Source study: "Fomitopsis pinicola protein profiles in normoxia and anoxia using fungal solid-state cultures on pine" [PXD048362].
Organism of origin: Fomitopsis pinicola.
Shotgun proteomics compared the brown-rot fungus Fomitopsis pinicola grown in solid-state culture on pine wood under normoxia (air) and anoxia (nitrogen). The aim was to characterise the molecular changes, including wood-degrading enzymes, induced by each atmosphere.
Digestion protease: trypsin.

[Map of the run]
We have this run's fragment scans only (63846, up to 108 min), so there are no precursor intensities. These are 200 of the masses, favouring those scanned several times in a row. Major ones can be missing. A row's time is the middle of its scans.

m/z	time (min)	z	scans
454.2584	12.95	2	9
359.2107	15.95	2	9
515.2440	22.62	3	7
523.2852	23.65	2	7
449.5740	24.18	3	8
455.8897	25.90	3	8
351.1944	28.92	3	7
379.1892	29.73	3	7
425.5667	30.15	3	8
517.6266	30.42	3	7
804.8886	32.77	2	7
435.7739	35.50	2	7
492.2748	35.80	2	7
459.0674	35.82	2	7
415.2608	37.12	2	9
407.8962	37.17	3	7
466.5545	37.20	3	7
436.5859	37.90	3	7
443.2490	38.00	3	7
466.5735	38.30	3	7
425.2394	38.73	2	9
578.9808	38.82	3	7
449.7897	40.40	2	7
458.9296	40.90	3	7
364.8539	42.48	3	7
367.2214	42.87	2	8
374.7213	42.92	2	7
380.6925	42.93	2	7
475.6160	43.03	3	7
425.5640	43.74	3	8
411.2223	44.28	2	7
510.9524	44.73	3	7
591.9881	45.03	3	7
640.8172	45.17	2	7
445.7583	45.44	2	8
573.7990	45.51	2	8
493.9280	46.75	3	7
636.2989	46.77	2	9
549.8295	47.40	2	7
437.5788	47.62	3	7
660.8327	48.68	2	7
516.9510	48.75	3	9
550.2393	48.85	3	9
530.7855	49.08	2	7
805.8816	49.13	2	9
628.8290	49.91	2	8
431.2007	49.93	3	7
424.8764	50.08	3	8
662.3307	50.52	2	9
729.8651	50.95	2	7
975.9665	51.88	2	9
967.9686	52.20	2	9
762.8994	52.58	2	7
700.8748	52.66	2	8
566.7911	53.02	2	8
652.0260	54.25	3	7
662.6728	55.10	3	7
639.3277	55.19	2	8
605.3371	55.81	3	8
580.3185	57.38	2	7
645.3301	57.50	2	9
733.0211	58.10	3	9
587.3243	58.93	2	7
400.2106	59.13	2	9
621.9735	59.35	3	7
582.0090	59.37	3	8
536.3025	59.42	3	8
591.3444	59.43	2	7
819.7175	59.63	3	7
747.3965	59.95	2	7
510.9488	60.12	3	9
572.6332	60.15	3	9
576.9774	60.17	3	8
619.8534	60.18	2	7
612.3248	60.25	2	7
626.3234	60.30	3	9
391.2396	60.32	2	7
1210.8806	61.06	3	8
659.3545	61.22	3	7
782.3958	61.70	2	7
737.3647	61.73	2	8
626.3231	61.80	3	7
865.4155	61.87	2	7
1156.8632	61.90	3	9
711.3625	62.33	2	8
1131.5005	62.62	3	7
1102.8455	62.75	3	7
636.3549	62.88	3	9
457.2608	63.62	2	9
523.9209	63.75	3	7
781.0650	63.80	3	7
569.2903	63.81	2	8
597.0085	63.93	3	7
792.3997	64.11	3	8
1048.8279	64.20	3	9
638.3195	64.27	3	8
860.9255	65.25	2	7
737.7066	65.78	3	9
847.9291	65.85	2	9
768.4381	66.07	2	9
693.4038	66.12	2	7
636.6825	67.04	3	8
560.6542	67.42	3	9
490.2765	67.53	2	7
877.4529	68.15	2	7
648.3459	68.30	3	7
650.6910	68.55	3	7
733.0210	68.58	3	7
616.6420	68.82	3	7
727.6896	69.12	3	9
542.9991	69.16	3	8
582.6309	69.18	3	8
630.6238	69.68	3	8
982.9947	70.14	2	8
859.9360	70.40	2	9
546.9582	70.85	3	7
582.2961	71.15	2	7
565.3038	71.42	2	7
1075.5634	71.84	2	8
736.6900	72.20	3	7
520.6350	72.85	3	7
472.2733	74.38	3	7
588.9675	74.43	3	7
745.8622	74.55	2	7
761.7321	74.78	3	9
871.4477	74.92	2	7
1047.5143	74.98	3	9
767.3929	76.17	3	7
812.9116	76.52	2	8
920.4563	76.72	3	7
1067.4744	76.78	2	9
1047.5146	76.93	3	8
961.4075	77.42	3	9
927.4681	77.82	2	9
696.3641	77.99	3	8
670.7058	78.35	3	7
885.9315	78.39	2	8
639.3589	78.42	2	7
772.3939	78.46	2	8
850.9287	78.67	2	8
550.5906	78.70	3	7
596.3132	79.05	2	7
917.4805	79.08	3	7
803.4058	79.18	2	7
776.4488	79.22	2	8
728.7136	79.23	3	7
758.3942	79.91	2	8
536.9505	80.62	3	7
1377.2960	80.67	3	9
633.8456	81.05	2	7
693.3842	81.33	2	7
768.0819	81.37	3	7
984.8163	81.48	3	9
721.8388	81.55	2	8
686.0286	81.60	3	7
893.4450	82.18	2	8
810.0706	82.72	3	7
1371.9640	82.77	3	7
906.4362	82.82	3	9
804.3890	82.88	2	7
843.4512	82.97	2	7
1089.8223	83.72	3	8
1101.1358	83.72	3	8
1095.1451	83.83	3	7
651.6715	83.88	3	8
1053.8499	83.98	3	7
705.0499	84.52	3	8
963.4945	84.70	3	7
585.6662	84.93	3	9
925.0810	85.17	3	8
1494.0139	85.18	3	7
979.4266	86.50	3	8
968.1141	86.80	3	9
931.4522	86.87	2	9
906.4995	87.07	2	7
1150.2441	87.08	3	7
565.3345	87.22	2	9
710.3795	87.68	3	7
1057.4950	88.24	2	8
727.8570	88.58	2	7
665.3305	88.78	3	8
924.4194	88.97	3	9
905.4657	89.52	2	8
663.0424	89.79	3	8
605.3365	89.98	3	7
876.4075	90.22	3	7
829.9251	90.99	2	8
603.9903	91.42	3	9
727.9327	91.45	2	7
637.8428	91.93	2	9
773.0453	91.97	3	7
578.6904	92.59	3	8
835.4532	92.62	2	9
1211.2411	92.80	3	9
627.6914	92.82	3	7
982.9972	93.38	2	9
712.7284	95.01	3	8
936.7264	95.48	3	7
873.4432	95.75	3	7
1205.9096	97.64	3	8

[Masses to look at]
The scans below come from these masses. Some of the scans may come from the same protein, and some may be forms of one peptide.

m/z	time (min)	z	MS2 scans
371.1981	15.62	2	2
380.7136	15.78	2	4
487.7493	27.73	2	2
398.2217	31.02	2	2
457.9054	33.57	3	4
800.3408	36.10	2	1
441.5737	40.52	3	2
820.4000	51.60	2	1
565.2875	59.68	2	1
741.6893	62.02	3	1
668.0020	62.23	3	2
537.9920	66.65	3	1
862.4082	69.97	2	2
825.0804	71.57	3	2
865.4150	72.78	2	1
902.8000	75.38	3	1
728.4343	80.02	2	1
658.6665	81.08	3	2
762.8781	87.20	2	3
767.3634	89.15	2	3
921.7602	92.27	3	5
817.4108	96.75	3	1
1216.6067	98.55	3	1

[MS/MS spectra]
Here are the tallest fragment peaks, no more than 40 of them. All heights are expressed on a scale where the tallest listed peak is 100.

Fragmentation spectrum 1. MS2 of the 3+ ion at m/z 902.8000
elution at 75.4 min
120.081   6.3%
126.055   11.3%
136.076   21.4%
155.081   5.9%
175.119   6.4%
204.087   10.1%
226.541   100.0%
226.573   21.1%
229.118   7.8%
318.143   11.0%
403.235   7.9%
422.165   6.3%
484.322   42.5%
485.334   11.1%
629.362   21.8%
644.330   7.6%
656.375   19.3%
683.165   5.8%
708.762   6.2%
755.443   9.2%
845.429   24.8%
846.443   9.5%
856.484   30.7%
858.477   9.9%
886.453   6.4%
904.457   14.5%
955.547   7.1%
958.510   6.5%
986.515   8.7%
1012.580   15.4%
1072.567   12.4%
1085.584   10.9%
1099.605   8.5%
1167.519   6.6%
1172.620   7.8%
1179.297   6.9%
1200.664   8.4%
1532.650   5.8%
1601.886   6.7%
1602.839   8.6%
Fragment matches: 175.119 y1 +R; 484.322 y4 +PVL; 656.375 y6 +GD; 755.443 y7 +V; 856.484 y8 +T; 955.547 y9 +V; 1012.580 y10 +G; 1099.605 y11 +S; 1200.664 y12 +T; 229.118 b2 +ID; 644.330 b6; 986.515 b9 +TIQ; 1085.584 b10 +V; 136.076 imm. Y
Possible sequences:
1) IDADKTTIQVYEETSGVTVGDPVLR (99%)
Source protein: V-type proton ATPase catalytic subunit A (FOMPIDRAFT_148267, S8FXR3, Fomitopsis schrenkii)

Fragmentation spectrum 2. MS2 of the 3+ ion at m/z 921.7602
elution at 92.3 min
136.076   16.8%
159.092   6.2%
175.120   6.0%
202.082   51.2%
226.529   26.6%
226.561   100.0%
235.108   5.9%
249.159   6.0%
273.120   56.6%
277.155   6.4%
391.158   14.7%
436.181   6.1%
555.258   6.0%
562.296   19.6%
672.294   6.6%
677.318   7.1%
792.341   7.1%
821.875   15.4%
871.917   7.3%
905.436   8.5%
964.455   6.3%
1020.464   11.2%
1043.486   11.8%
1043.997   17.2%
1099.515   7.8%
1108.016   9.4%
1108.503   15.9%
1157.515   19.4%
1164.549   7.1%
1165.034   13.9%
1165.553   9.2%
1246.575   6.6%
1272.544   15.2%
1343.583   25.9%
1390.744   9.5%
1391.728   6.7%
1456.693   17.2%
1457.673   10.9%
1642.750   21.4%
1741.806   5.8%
Fragment matches: 175.120 y1 +R; 562.296 y5; 677.318 y6 +D; 792.341 y7 +D; 905.436 y8 +L; 1020.464 y9 +D; 1157.515 y10 +H; 1272.544 y11 +D; 1343.583 y12 +A; 672.294 y12^2; 1456.693 y13 +L; 1642.750 y14 +W; 821.875 y14^2; 1741.806 y15 +V; 964.455 y16^2 +W; 1043.486 y18^2 +GT; 1108.016 y19^2 +E; 1164.549 y20^2 +L; 202.082 b2 +SN; 273.120 b3 +A; 436.181 b4 +Y; 1043.997 b18^2; 235.108 int(AY); 249.159 int(YL-28); 277.155 int(YL); 136.076 imm. Y; 159.092 imm. W
Possible sequences:
1) SNAYLEGTWVWLADHDLDDSAQTR (99%)
Source protein: Rhamnogalacturonase A/B/Epimerase-like pectate lyase domain-containing protein (FOMPIDRAFT_68535, S8G7F5, Fomitopsis schrenkii)

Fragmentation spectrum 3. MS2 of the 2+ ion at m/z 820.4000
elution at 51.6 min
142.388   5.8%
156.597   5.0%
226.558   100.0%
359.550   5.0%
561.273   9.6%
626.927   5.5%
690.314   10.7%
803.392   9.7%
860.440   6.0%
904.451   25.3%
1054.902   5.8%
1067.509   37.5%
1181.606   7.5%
Fragment matches: 561.273 y5; 690.314 y6 +E; 803.392 y7 +I; 904.451 y8 +T; 1067.509 y9 +Y
Possible sequences:
1) IGDSSLYTIENANSR (90%)
Source protein: Ricin B lectin domain-containing protein (FOMPIDRAFT_82435, S8E2V5, Fomitopsis schrenkii)

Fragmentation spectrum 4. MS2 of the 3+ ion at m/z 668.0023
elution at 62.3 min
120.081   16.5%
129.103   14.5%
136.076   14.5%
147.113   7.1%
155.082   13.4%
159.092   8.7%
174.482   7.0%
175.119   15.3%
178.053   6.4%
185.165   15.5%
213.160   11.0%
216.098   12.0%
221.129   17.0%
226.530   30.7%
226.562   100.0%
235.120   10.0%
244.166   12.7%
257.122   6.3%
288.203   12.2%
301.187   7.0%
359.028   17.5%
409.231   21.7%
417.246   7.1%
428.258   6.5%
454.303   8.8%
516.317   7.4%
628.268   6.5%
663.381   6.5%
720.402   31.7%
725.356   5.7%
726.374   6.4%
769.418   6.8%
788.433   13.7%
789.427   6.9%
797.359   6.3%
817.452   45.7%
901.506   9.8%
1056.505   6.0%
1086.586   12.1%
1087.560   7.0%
Fragment matches: 175.119 y1 +R; 288.203 y2 +L; 417.246 y3 +E; 516.317 y4 +V; 663.381 y5 +F; 720.402 y6 +G; 817.452 y7 +P; 409.231 y7^2; 213.160 b2 +VL; 725.356 b6; 1056.505 b9 +ETT; 185.165 a2; 628.268 int(PHYET); 120.081 imm. F; 136.076 imm. Y
Possible sequences:
1) VLDPHYETTEPGFVELR (99%)
Source protein: V-type proton ATPase catalytic subunit A (FOMPIDRAFT_148267, S8FXR3, Fomitopsis schrenkii)

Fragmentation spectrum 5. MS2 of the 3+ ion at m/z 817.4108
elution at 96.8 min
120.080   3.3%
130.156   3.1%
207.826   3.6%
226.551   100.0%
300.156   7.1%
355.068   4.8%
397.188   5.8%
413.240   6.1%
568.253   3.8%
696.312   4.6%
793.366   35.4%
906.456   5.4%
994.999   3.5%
Fragment matches: 568.253 y5; 696.312 y7 +GA; 793.366 y8 +P; 397.188 y8^2; 906.456 y9 +I; 413.240 b4; 300.156 int(LDA); 120.080 imm. F
Possible sequences:
1) ILDALFPC[Carbamidomethyl]VQGGTTAIPGAFGC[Carbamidomethyl]GK (60%)
Source protein: V-type proton ATPase catalytic subunit A (FOMPIDRAFT_148267, S8FXR3, Fomitopsis schrenkii), if the peptide is right

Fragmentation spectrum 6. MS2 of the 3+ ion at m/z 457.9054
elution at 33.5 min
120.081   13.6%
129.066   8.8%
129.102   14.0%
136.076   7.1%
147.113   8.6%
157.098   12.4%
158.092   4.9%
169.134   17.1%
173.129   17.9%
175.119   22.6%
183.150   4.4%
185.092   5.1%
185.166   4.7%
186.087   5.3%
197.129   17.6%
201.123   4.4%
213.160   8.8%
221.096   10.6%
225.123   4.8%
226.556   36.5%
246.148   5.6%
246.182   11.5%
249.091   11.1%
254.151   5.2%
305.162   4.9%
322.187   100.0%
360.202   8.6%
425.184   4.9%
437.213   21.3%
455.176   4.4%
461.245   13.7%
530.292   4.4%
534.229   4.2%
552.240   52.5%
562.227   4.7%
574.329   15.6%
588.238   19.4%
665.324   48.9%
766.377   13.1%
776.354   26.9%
Fragment matches: 175.119 y1 +R; 360.202 y3 +GQ; 461.245 y4 +T; 574.329 y5 +L; 425.184 b4; 588.238 b5 +Y; 158.092 y1-17; 136.076 imm. Y
Possible sequences:
1) HTADYPLLTGQR (99%)
Source protein: V-type proton ATPase catalytic subunit A (FOMPIDRAFT_148267, S8FXR3, Fomitopsis schrenkii)

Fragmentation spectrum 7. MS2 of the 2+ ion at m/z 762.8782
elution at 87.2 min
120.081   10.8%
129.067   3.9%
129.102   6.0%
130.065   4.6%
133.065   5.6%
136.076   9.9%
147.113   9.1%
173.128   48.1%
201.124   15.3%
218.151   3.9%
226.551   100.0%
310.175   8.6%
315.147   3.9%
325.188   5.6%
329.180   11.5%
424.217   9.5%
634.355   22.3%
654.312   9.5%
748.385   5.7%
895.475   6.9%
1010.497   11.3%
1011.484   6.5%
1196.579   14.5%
Fragment matches: 147.113 y1 +K; 310.175 y2 +Y; 424.217 y3 +N; 634.355 y5 +PL; 748.385 y6 +N; 895.475 y7 +F; 1010.497 y8 +D; 1196.579 y9 +W; 201.124 b2 +SL; 329.180 b3 +Q; 129.102 y1-18; 654.312 y10-17^2; 173.128 a2; 315.147 int(QW); 325.188 int(NPL); 120.081 imm. F; 136.076 imm. Y
Possible sequences:
1) SLQWDFNPLNYK (99%)
Source protein: V-type proton ATPase catalytic subunit A (FOMPIDRAFT_148267, S8FXR3, Fomitopsis schrenkii)

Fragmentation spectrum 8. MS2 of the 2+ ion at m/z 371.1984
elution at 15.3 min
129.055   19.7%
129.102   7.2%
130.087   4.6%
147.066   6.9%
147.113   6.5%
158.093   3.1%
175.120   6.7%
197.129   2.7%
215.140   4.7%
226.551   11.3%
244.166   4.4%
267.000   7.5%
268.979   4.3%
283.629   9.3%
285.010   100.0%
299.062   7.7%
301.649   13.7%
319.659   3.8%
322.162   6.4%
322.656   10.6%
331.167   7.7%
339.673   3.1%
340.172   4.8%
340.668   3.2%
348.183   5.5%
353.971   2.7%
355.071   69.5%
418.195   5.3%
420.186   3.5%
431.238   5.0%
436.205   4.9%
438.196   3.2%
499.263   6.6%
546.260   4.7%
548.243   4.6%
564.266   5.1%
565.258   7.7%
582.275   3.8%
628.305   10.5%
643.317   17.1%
Fragment matches: 147.113 y1 +K; 499.263 y5; 628.305 y6 +E; 129.102 y1-18; 130.087 y1-17; 215.140 a2
Possible sequences:
1) LEGTHGK (60%)
Source protein: Uncharacterized protein (FOMPIDRAFT_76786, S8EHQ3, Fomitopsis schrenkii), if the peptide is right

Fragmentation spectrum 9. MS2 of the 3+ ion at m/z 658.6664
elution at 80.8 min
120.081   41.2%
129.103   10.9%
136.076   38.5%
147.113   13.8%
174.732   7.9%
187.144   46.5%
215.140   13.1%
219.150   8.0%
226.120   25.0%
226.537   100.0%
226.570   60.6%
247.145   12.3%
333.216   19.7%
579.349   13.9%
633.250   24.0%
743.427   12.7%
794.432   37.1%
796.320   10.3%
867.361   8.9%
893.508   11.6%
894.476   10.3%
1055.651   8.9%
Fragment matches: 147.113 y1 +K; 333.216 y3 +SV; 579.349 y5 +FV; 794.432 y7 +SQ; 893.508 y8 +V; 215.140 b2 +TI; 129.103 y1-18; 187.144 a2; 219.150 int(FV-28); 226.120 int(PQ); 247.145 int(FV); 633.250 int(PQYED); 796.320 int(PQYEDY); 120.081 imm. F; 136.076 imm. Y
Possible sequences:
1) TIPQYEDYAVSQFVSVK (90%)
Source protein: Rhamnogalacturonase A/B/Epimerase-like pectate lyase domain-containing protein (FOMPIDRAFT_68535, S8G7F5, Fomitopsis schrenkii)

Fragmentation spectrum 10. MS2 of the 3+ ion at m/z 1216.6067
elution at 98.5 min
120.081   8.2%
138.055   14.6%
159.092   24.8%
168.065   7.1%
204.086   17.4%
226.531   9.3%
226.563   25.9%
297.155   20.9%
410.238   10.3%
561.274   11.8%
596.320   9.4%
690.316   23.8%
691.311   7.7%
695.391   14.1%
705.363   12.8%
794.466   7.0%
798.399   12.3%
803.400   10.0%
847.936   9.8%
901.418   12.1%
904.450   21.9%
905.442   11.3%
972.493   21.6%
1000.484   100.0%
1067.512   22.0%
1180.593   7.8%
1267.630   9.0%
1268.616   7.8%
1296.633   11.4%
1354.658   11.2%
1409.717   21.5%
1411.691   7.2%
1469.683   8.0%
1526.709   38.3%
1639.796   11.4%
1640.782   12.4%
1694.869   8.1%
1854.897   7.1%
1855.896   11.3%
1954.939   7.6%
Fragment matches: 561.274 y5; 690.316 y6 +E; 803.400 y7 +I; 904.450 y8 +T; 1067.512 y9 +Y; 1180.593 y10 +L; 1267.630 y11 +S; 1354.658 y12 +S; 1469.683 y13 +D; 1526.709 y14 +G; 1639.796 y15 +I; 1854.897 y17 +SQ; 901.418 b7; 1000.484 b8 +V; 1296.633 b11 +PAQ; 1409.717 b12 +L; 705.363 b12^2; 798.399 b13^2 +W; 1694.869 b14 +V; 847.936 b14^2; 972.493 a8; 297.155 int(PAQ); 410.238 int(PAQL); 596.320 int(PAQLW); 695.391 int(PAQLWV); 159.092 imm. W; 1855.896 y17+i
Possible sequences:
1) R[Methyl]DLSDNWVPAQLWVVSQIGDSSLYTIENANSR (35%)
2) RDLSD[Methyl]NWVPAQLWVVSQIGDSSLYTIENANSR (25%)
3) RD[Methyl]LSDNWVPAQLWVVSQIGDSSLYTIENANSR (25%)
Source protein: Ricin B lectin domain-containing protein (FOMPIDRAFT_82435, S8E2V5, Fomitopsis schrenkii)

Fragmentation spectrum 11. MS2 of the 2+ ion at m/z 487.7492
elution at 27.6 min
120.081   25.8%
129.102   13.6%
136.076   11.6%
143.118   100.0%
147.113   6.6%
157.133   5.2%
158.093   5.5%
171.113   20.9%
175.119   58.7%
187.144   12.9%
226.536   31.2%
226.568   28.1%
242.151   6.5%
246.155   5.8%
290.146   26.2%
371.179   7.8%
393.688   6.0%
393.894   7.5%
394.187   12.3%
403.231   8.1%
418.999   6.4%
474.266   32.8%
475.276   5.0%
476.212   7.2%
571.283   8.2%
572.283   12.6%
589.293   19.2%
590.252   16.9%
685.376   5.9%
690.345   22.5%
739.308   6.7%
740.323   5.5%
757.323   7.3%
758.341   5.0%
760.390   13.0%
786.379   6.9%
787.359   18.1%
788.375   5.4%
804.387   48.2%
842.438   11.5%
Fragment matches: 175.119 y1 +R; 290.146 y2 +D; 403.231 y3 +L; 474.266 y4 +A; 589.293 y5 +D; 690.345 y6 +T; 804.387 y7 +N; 171.113 b2 +GI; 158.093 y1-17; 571.283 y5-18; 786.379 y7-18; 787.359 y7-17; 393.688 y7-18^2; 394.187 y7-17^2; 143.118 a2
Possible sequences:
1) GINTDALDR (99%)
Source protein: V-type proton ATPase catalytic subunit A (FOMPIDRAFT_148267, S8FXR3, Fomitopsis schrenkii)

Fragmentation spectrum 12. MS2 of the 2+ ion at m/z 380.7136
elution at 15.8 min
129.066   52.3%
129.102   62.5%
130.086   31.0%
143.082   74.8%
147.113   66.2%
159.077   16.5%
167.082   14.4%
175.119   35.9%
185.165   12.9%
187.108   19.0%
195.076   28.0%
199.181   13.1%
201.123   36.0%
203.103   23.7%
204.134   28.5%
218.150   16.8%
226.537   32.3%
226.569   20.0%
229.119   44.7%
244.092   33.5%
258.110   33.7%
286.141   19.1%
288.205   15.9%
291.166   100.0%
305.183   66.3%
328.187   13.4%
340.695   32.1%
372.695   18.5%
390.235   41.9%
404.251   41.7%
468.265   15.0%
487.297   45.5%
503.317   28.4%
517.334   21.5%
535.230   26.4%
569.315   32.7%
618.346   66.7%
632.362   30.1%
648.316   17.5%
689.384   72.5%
Fragment matches: none
Possible sequences: no reliable match
Seems to contain ions of: AADLVSGK, charge 2, m/z 380.71; its peaks: 143.082 b2; 147.113 y1; 204.134 y2; 258.110 b3; 291.166 y3; 390.235 y4; 503.317 y5; 618.346 y6; 689.384 y7

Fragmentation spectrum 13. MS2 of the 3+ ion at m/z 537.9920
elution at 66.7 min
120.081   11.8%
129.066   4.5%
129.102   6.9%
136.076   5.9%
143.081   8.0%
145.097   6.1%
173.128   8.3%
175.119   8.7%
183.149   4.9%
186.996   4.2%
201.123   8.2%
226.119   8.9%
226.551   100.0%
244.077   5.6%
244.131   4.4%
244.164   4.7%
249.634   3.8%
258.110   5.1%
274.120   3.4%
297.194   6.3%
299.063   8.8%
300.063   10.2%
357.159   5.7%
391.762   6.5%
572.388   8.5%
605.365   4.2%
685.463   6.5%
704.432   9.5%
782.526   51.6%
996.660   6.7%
Fragment matches: 175.119 y1 +R; 572.388 y5; 685.463 y6 +L; 782.526 y7 +P; 391.762 y7^2; 996.660 y9 +TI; 143.081 b2 +AA; 244.131 b3 +T; 226.119 b3-18
Possible sequences:
1) AATVIC[Carbamidomethyl]TIPLGVLKR (99%)
Source protein: Amine oxidase domain-containing protein (FOMPIDRAFT_1046867, S8EE94, Fomitopsis schrenkii)

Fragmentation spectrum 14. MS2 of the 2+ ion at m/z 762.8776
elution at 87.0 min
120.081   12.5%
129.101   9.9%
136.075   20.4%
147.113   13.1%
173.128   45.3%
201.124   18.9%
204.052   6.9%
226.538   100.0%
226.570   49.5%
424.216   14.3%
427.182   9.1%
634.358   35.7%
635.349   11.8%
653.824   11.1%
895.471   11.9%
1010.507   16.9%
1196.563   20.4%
The same precursor as scan 7 and at about the same time. Recurring here: scan 7's b2, y1, y3, y5, y7 and y8.
Fragment matches: 147.113 y1 +K; 424.216 y3 +NY; 634.358 y5 +PL; 895.471 y7 +FN; 1010.507 y8 +D; 201.124 b2 +SL; 129.101 y1-18; 173.128 a2; 120.081 imm. F; 136.075 imm. Y
Possible sequences:
1) SLQWDFNPLNYK (99%)
Source protein: V-type proton ATPase catalytic subunit A (FOMPIDRAFT_148267, S8FXR3, Fomitopsis schrenkii)

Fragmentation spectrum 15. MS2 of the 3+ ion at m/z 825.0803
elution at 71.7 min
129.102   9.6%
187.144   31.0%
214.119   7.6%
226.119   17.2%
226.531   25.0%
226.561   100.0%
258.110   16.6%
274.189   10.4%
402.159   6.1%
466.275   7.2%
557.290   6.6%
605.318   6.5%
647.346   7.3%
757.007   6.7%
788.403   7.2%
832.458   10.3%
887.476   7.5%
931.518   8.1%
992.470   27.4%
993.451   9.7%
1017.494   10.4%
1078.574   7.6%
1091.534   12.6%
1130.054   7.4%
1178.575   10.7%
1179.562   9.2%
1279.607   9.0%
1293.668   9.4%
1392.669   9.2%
Relative to scan 9, the neutral mass is about 499.24 Da heavier. Moved by the same mass: scan 9's y3 to 832.458 (y8 here), y5 to 1078.574 (y10 here), y7 to 1293.668 (y12 here).
Fragment matches: 832.458 y8; 931.518 y9 +V; 1078.574 y10 +F; 1293.668 y12 +SQ; 647.346 y12^2; 1017.494 y18^2; 1130.054 y20^2 +PQ; 129.102 y1-18; 1091.534 b19-17^2; 187.144 a2
Possible sequences:
1) TIPQYEDYAVSQFVSVKDQGAK (90%)
Source protein: Rhamnogalacturonase A/B/Epimerase-like pectate lyase domain-containing protein (FOMPIDRAFT_68535, S8G7F5, Fomitopsis schrenkii)

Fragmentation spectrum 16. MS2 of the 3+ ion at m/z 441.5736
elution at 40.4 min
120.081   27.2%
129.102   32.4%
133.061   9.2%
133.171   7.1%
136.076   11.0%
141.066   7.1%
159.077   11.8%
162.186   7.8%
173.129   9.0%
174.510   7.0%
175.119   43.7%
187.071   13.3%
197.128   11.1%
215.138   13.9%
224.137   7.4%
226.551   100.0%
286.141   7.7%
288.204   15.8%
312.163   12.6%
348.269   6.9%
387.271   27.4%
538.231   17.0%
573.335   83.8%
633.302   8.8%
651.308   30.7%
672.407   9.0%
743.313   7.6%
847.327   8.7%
Fragment matches: 175.119 y1 +R; 288.204 y2 +I; 387.271 y3 +V; 573.335 y5 +GE; 672.407 y6 +V; 538.231 b5; 651.308 b6 +L; 633.302 b6-18; 129.102 a2; 159.077 int(GE-28); 187.071 int(GE); 286.141 int(VGE)
Possible sequences:
1) VGHDELVGEVIR (99%)
Source protein: V-type proton ATPase catalytic subunit A (FOMPIDRAFT_148267, S8FXR3, Fomitopsis schrenkii)

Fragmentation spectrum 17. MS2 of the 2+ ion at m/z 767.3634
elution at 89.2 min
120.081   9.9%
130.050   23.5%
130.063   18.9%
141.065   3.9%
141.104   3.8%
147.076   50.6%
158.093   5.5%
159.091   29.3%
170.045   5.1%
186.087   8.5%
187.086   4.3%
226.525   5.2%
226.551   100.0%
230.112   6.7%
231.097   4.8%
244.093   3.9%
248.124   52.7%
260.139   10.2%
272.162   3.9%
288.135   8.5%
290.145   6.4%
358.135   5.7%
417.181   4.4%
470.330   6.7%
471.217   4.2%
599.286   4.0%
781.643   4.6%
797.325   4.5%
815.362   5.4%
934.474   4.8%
Fragment matches: 147.076 y1 +Q; 248.124 y2 +T; 186.087 b2 +NA; 358.135 b4 +DG; 471.217 b5 +L; 599.286 b6 +Q; 815.362 b8 +DT; 130.050 y1-17; 230.112 y2-18; 231.097 y2-17; 417.181 y3-17; 158.093 a2; 244.093 int(QD); 260.139 int(WT-28); 288.135 int(WT); 159.091 imm. W
Possible sequences:
1) NADGLQDTITAWTQ (99%)
Source protein: Rhamnogalacturonase A/B/Epimerase-like pectate lyase domain-containing protein (FOMPIDRAFT_68535, S8G7F5, Fomitopsis schrenkii)

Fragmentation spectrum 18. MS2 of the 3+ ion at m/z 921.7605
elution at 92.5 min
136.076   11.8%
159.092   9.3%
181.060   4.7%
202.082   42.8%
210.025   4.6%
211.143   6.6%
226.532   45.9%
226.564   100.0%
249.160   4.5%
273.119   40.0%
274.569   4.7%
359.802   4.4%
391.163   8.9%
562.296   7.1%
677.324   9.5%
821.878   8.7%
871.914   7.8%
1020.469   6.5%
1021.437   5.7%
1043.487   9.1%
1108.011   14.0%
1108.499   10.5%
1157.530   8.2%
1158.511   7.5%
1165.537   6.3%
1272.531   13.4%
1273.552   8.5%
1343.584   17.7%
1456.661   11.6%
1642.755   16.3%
The same precursor as scan 2 and at about the same time. Recurring here: that scan's y10, y11, y12, y13, y14, y14^2, y18^2 and y19^2.
Fragment matches: 562.296 y5; 677.324 y6 +D; 1020.469 y9 +DLD; 1157.530 y10 +H; 1272.531 y11 +D; 1343.584 y12 +A; 1456.661 y13 +L; 1642.755 y14 +W; 821.878 y14^2; 1043.487 y18^2; 1108.011 y19^2 +E; 202.082 b2 +SN; 273.119 b3 +A; 136.076 imm. Y; 159.092 imm. W
Possible sequences:
1) SNAYLEGTWVWLADHDLDDSAQTR (99%)
Source protein: Rhamnogalacturonase A/B/Epimerase-like pectate lyase domain-containing protein (FOMPIDRAFT_68535, S8G7F5, Fomitopsis schrenkii)

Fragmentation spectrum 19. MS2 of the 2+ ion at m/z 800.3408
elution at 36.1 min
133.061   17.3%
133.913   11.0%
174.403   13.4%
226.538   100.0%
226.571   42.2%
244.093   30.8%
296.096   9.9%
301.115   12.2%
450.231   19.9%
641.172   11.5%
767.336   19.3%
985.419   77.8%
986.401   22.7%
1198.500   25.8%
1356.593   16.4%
Fragment matches: 450.231 y4; 767.336 y7 +MAD; 1356.593 y13; 244.093 b2 +DQ; 301.115 b3 +G
Possible sequences:
1) DQGTNVSMMADSTSR (90%)
Source protein: V-type proton ATPase catalytic subunit A (FOMPIDRAFT_148267, S8FXR3, Fomitopsis schrenkii)

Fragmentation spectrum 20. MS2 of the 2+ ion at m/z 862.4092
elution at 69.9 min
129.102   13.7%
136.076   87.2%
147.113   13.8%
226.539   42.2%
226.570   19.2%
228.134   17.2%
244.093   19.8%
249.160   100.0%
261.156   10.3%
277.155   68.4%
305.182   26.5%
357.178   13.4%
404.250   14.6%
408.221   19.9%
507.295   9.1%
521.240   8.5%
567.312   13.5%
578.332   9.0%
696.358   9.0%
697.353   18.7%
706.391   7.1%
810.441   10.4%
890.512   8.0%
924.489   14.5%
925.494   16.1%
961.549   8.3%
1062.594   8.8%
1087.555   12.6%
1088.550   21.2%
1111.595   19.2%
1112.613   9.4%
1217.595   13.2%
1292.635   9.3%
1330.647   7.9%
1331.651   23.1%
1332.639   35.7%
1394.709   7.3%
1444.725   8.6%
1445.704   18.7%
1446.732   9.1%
Fragment matches: 147.113 y1 +K; 261.156 y2 +N; 408.221 y3 +F; 507.295 y4 +V; 578.332 y5 +A; 706.391 y6 +Q; 890.512 y8 +AL; 961.549 y9 +A; 1062.594 y10 +T; 697.353 y13^2 +TDD; 129.102 y1-18
Possible sequences:
1) GDGTTDDTAALQAVFNK (99%)
Source protein: Rhamnogalacturonase A/B/Epimerase-like pectate lyase domain-containing protein (FOMPIDRAFT_68535, S8G7F5, Fomitopsis schrenkii)

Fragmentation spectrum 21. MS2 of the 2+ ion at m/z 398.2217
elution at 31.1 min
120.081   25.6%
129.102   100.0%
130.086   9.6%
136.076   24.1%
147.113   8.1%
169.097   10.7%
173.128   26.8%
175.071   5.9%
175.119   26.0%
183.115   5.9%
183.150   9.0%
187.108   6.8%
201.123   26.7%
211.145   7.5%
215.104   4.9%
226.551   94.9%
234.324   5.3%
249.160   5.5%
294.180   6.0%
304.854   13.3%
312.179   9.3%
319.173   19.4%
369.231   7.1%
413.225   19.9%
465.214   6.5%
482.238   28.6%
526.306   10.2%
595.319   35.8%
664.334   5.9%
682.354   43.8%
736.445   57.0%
Fragment matches: 175.119 y1 +R; 319.173 y3 +SG; 482.238 y4 +Y; 595.319 y5 +L; 682.354 y6 +S; 201.123 b2 +LS; 465.214 y4-17; 664.334 y6-18; 183.115 b2-18; 173.128 a2; 136.076 imm. Y
Possible sequences:
1) LSLYSGR (98%)
Source protein: Rhamnogalacturonase A/B/Epimerase-like pectate lyase domain-containing protein (FOMPIDRAFT_68535, S8G7F5, Fomitopsis schrenkii)

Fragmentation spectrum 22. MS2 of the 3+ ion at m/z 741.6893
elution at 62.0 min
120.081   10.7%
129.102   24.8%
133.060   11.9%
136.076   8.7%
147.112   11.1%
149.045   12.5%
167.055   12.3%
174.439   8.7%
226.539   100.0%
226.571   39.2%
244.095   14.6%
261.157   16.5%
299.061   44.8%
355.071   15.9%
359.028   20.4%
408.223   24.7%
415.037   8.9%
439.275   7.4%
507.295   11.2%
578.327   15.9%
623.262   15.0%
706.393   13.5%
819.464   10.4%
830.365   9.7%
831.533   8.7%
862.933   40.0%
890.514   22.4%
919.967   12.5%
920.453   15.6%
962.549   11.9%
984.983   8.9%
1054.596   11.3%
Against scan 20, the neutral mass is about 499.24 Da heavier. Recurring here: scan 20's y1, y2, y3, y4, y5, y6 and y8.
Fragment matches: 147.112 y1 +K; 261.157 y2 +N; 408.223 y3 +F; 507.295 y4 +V; 578.327 y5 +A; 706.393 y6 +Q; 819.464 y7 +L; 890.514 y8 +A; 244.095 b2 +DQ; 830.365 b9; 129.102 y1-18; 120.081 imm. F
Possible sequences:
1) DQGAKGDGTTDDTAALQAVFNK (90%)
Source protein: Rhamnogalacturonase A/B/Epimerase-like pectate lyase domain-containing protein (FOMPIDRAFT_68535, S8G7F5, Fomitopsis schrenkii)

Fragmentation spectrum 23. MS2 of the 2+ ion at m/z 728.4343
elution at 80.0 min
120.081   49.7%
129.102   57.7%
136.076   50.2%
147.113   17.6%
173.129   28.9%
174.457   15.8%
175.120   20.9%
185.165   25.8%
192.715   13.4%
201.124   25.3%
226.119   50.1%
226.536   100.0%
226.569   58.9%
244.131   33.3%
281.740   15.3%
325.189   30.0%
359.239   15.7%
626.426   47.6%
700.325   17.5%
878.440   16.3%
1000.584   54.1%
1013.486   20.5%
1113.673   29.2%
Fragment matches: 147.113 y1 +K; 626.426 y6; 1000.584 y9 +C[Carbamidomethyl]TI; 1113.673 y10 +I; 244.131 b3 +AAT; 129.102 y1-18; 226.119 b3-18; 325.189 b4-18
Possible sequences:
1) AATVIC[Carbamidomethyl]TIPLGVLK (90%)
Source protein: Amine oxidase domain-containing protein (FOMPIDRAFT_1046867, S8EE94, Fomitopsis schrenkii)

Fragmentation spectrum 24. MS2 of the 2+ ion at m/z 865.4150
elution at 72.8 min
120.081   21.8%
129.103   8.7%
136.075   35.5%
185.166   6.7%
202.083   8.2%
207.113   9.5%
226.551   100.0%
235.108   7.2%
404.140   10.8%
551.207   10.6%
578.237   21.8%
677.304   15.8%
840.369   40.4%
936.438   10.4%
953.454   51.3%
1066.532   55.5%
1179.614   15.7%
Fragment matches: 578.237 y5; 677.304 y6 +V; 840.369 y7 +Y; 953.454 y8 +I; 1066.532 y9 +I; 1179.614 y10 +I; 235.108 b2 +FS; 551.207 b5 +NSD; 207.113 a2; 202.083 int(SN); 404.140 int(SNSD); 120.081 imm. F; 136.075 imm. Y
Possible sequences:
1) FSNSDIIIYVGC[Carbamidomethyl]GER (99%)
Source protein: V-type proton ATPase catalytic subunit A (FOMPIDRAFT_148267, S8FXR3, Fomitopsis schrenkii)

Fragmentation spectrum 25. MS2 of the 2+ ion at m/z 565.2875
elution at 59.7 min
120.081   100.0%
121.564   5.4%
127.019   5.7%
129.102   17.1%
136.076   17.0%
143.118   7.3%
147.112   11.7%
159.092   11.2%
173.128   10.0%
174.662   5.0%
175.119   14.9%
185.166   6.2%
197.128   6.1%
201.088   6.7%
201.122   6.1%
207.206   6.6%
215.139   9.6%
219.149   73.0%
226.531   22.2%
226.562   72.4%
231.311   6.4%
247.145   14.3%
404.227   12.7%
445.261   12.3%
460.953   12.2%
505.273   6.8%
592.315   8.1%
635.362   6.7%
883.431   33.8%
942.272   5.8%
Fragment matches: 147.112 y1 +K; 404.227 y3 +WA; 505.273 y4 +T; 592.315 y5 +S; 883.431 y8 +GSF; 247.145 b2 +FV; 129.102 y1-18; 201.122 y2-17; 219.149 a2; 120.081 imm. F; 159.092 imm. W
Possible sequences:
1) FVGSFSTWAK (99%)
Source protein: Uncharacterized protein (DAEQUDRAFT_730553, A0A165MWB1, Daedalea quercina)

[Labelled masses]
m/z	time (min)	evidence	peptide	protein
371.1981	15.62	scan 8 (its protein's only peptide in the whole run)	LEGTHGK (uncertain)	Uncharacterized protein (S8EHQ3), if the peptide is right (rests on one peptide)
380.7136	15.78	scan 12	unassigned	-
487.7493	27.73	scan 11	GINTDALDR	V-type proton ATPase catalytic subunit A (S8FXR3)
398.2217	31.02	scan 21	LSLYSGR	Rhamnogalacturonase A/B/Epimerase-like pectate lyase domain-containing protein (S8G7F5)
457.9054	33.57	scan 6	HTADYPLLTGQR	V-type proton ATPase catalytic subunit A (S8FXR3)
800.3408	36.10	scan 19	DQGTNVSMMADSTSR	V-type proton ATPase catalytic subunit A (S8FXR3)
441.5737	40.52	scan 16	VGHDELVGEVIR	V-type proton ATPase catalytic subunit A (S8FXR3)
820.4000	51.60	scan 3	IGDSSLYTIENANSR	Ricin B lectin domain-containing protein (S8E2V5)
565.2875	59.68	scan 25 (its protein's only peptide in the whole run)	FVGSFSTWAK	Uncharacterized protein (A0A165MWB1) (rests on one peptide)
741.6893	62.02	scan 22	DQGAKGDGTTDDTAALQAVFNK	Rhamnogalacturonase A/B/Epimerase-like pectate lyase domain-containing protein (S8G7F5)
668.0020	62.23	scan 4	VLDPHYETTEPGFVELR	V-type proton ATPase catalytic subunit A (S8FXR3)
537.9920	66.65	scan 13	AATVIC[Carbamidomethyl]TIPLGVLKR	Amine oxidase domain-containing protein (S8EE94)
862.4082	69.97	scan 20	GDGTTDDTAALQAVFNK	Rhamnogalacturonase A/B/Epimerase-like pectate lyase domain-containing protein (S8G7F5)
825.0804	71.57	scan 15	TIPQYEDYAVSQFVSVKDQGAK	Rhamnogalacturonase A/B/Epimerase-like pectate lyase domain-containing protein (S8G7F5)
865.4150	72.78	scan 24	FSNSDIIIYVGC[Carbamidomethyl]GER	V-type proton ATPase catalytic subunit A (S8FXR3)
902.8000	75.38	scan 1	IDADKTTIQVYEETSGVTVGDPVLR	V-type proton ATPase catalytic subunit A (S8FXR3)
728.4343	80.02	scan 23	AATVIC[Carbamidomethyl]TIPLGVLK	Amine oxidase domain-containing protein (S8EE94)
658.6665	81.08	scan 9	TIPQYEDYAVSQFVSVK	Rhamnogalacturonase A/B/Epimerase-like pectate lyase domain-containing protein (S8G7F5)
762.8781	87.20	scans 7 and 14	SLQWDFNPLNYK	V-type proton ATPase catalytic subunit A (S8FXR3)
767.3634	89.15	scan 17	NADGLQDTITAWTQ	Rhamnogalacturonase A/B/Epimerase-like pectate lyase domain-containing protein (S8G7F5)
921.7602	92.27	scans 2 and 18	SNAYLEGTWVWLADHDLDDSAQTR	Rhamnogalacturonase A/B/Epimerase-like pectate lyase domain-containing protein (S8G7F5)
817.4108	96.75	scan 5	ILDALFPC[Carbamidomethyl]VQGGTTAIPGAFGC[Carbamidomethyl]GK (uncertain)	V-type proton ATPase catalytic subunit A (S8FXR3), if the peptide is right
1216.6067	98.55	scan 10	R[Methyl]DLSDNWVPAQLWVVSQIGDSSLYTIENANSR (site uncertain)	Ricin B lectin domain-containing protein (S8E2V5)

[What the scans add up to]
- Scans 1, 4, 6, 7, 11, 14, 16, 19 and 24: 8 peptides of V-type proton ATPase catalytic subunit A (FOMPIDRAFT_148267, S8FXR3, Fomitopsis schrenkii). These scans cover residues 51-87, 127-147, 227-238, 272-286, 345-359 and 466-482 of its 617 residues. Scan 5 may belong here too.
- Scans 2, 9, 15, 17, 18, 20, 21 and 22: 7 peptides of Rhamnogalacturonase A/B/Epimerase-like pectate lyase domain-containing protein (FOMPIDRAFT_68535, S8G7F5, Fomitopsis schrenkii). These scans cover residues 363-401, 541-571 and 727-740 of its 740 residues.
- Scans 3 and 10: 2 peptides of Ricin B lectin domain-containing protein (FOMPIDRAFT_82435, S8E2V5, Fomitopsis schrenkii). These scans cover residues 41-72 of its 159 residues.
- Scans 13 and 23: 2 peptides of Amine oxidase domain-containing protein (FOMPIDRAFT_1046867, S8EE94, Fomitopsis schrenkii). These scans cover residues 240-254 of its 467 residues.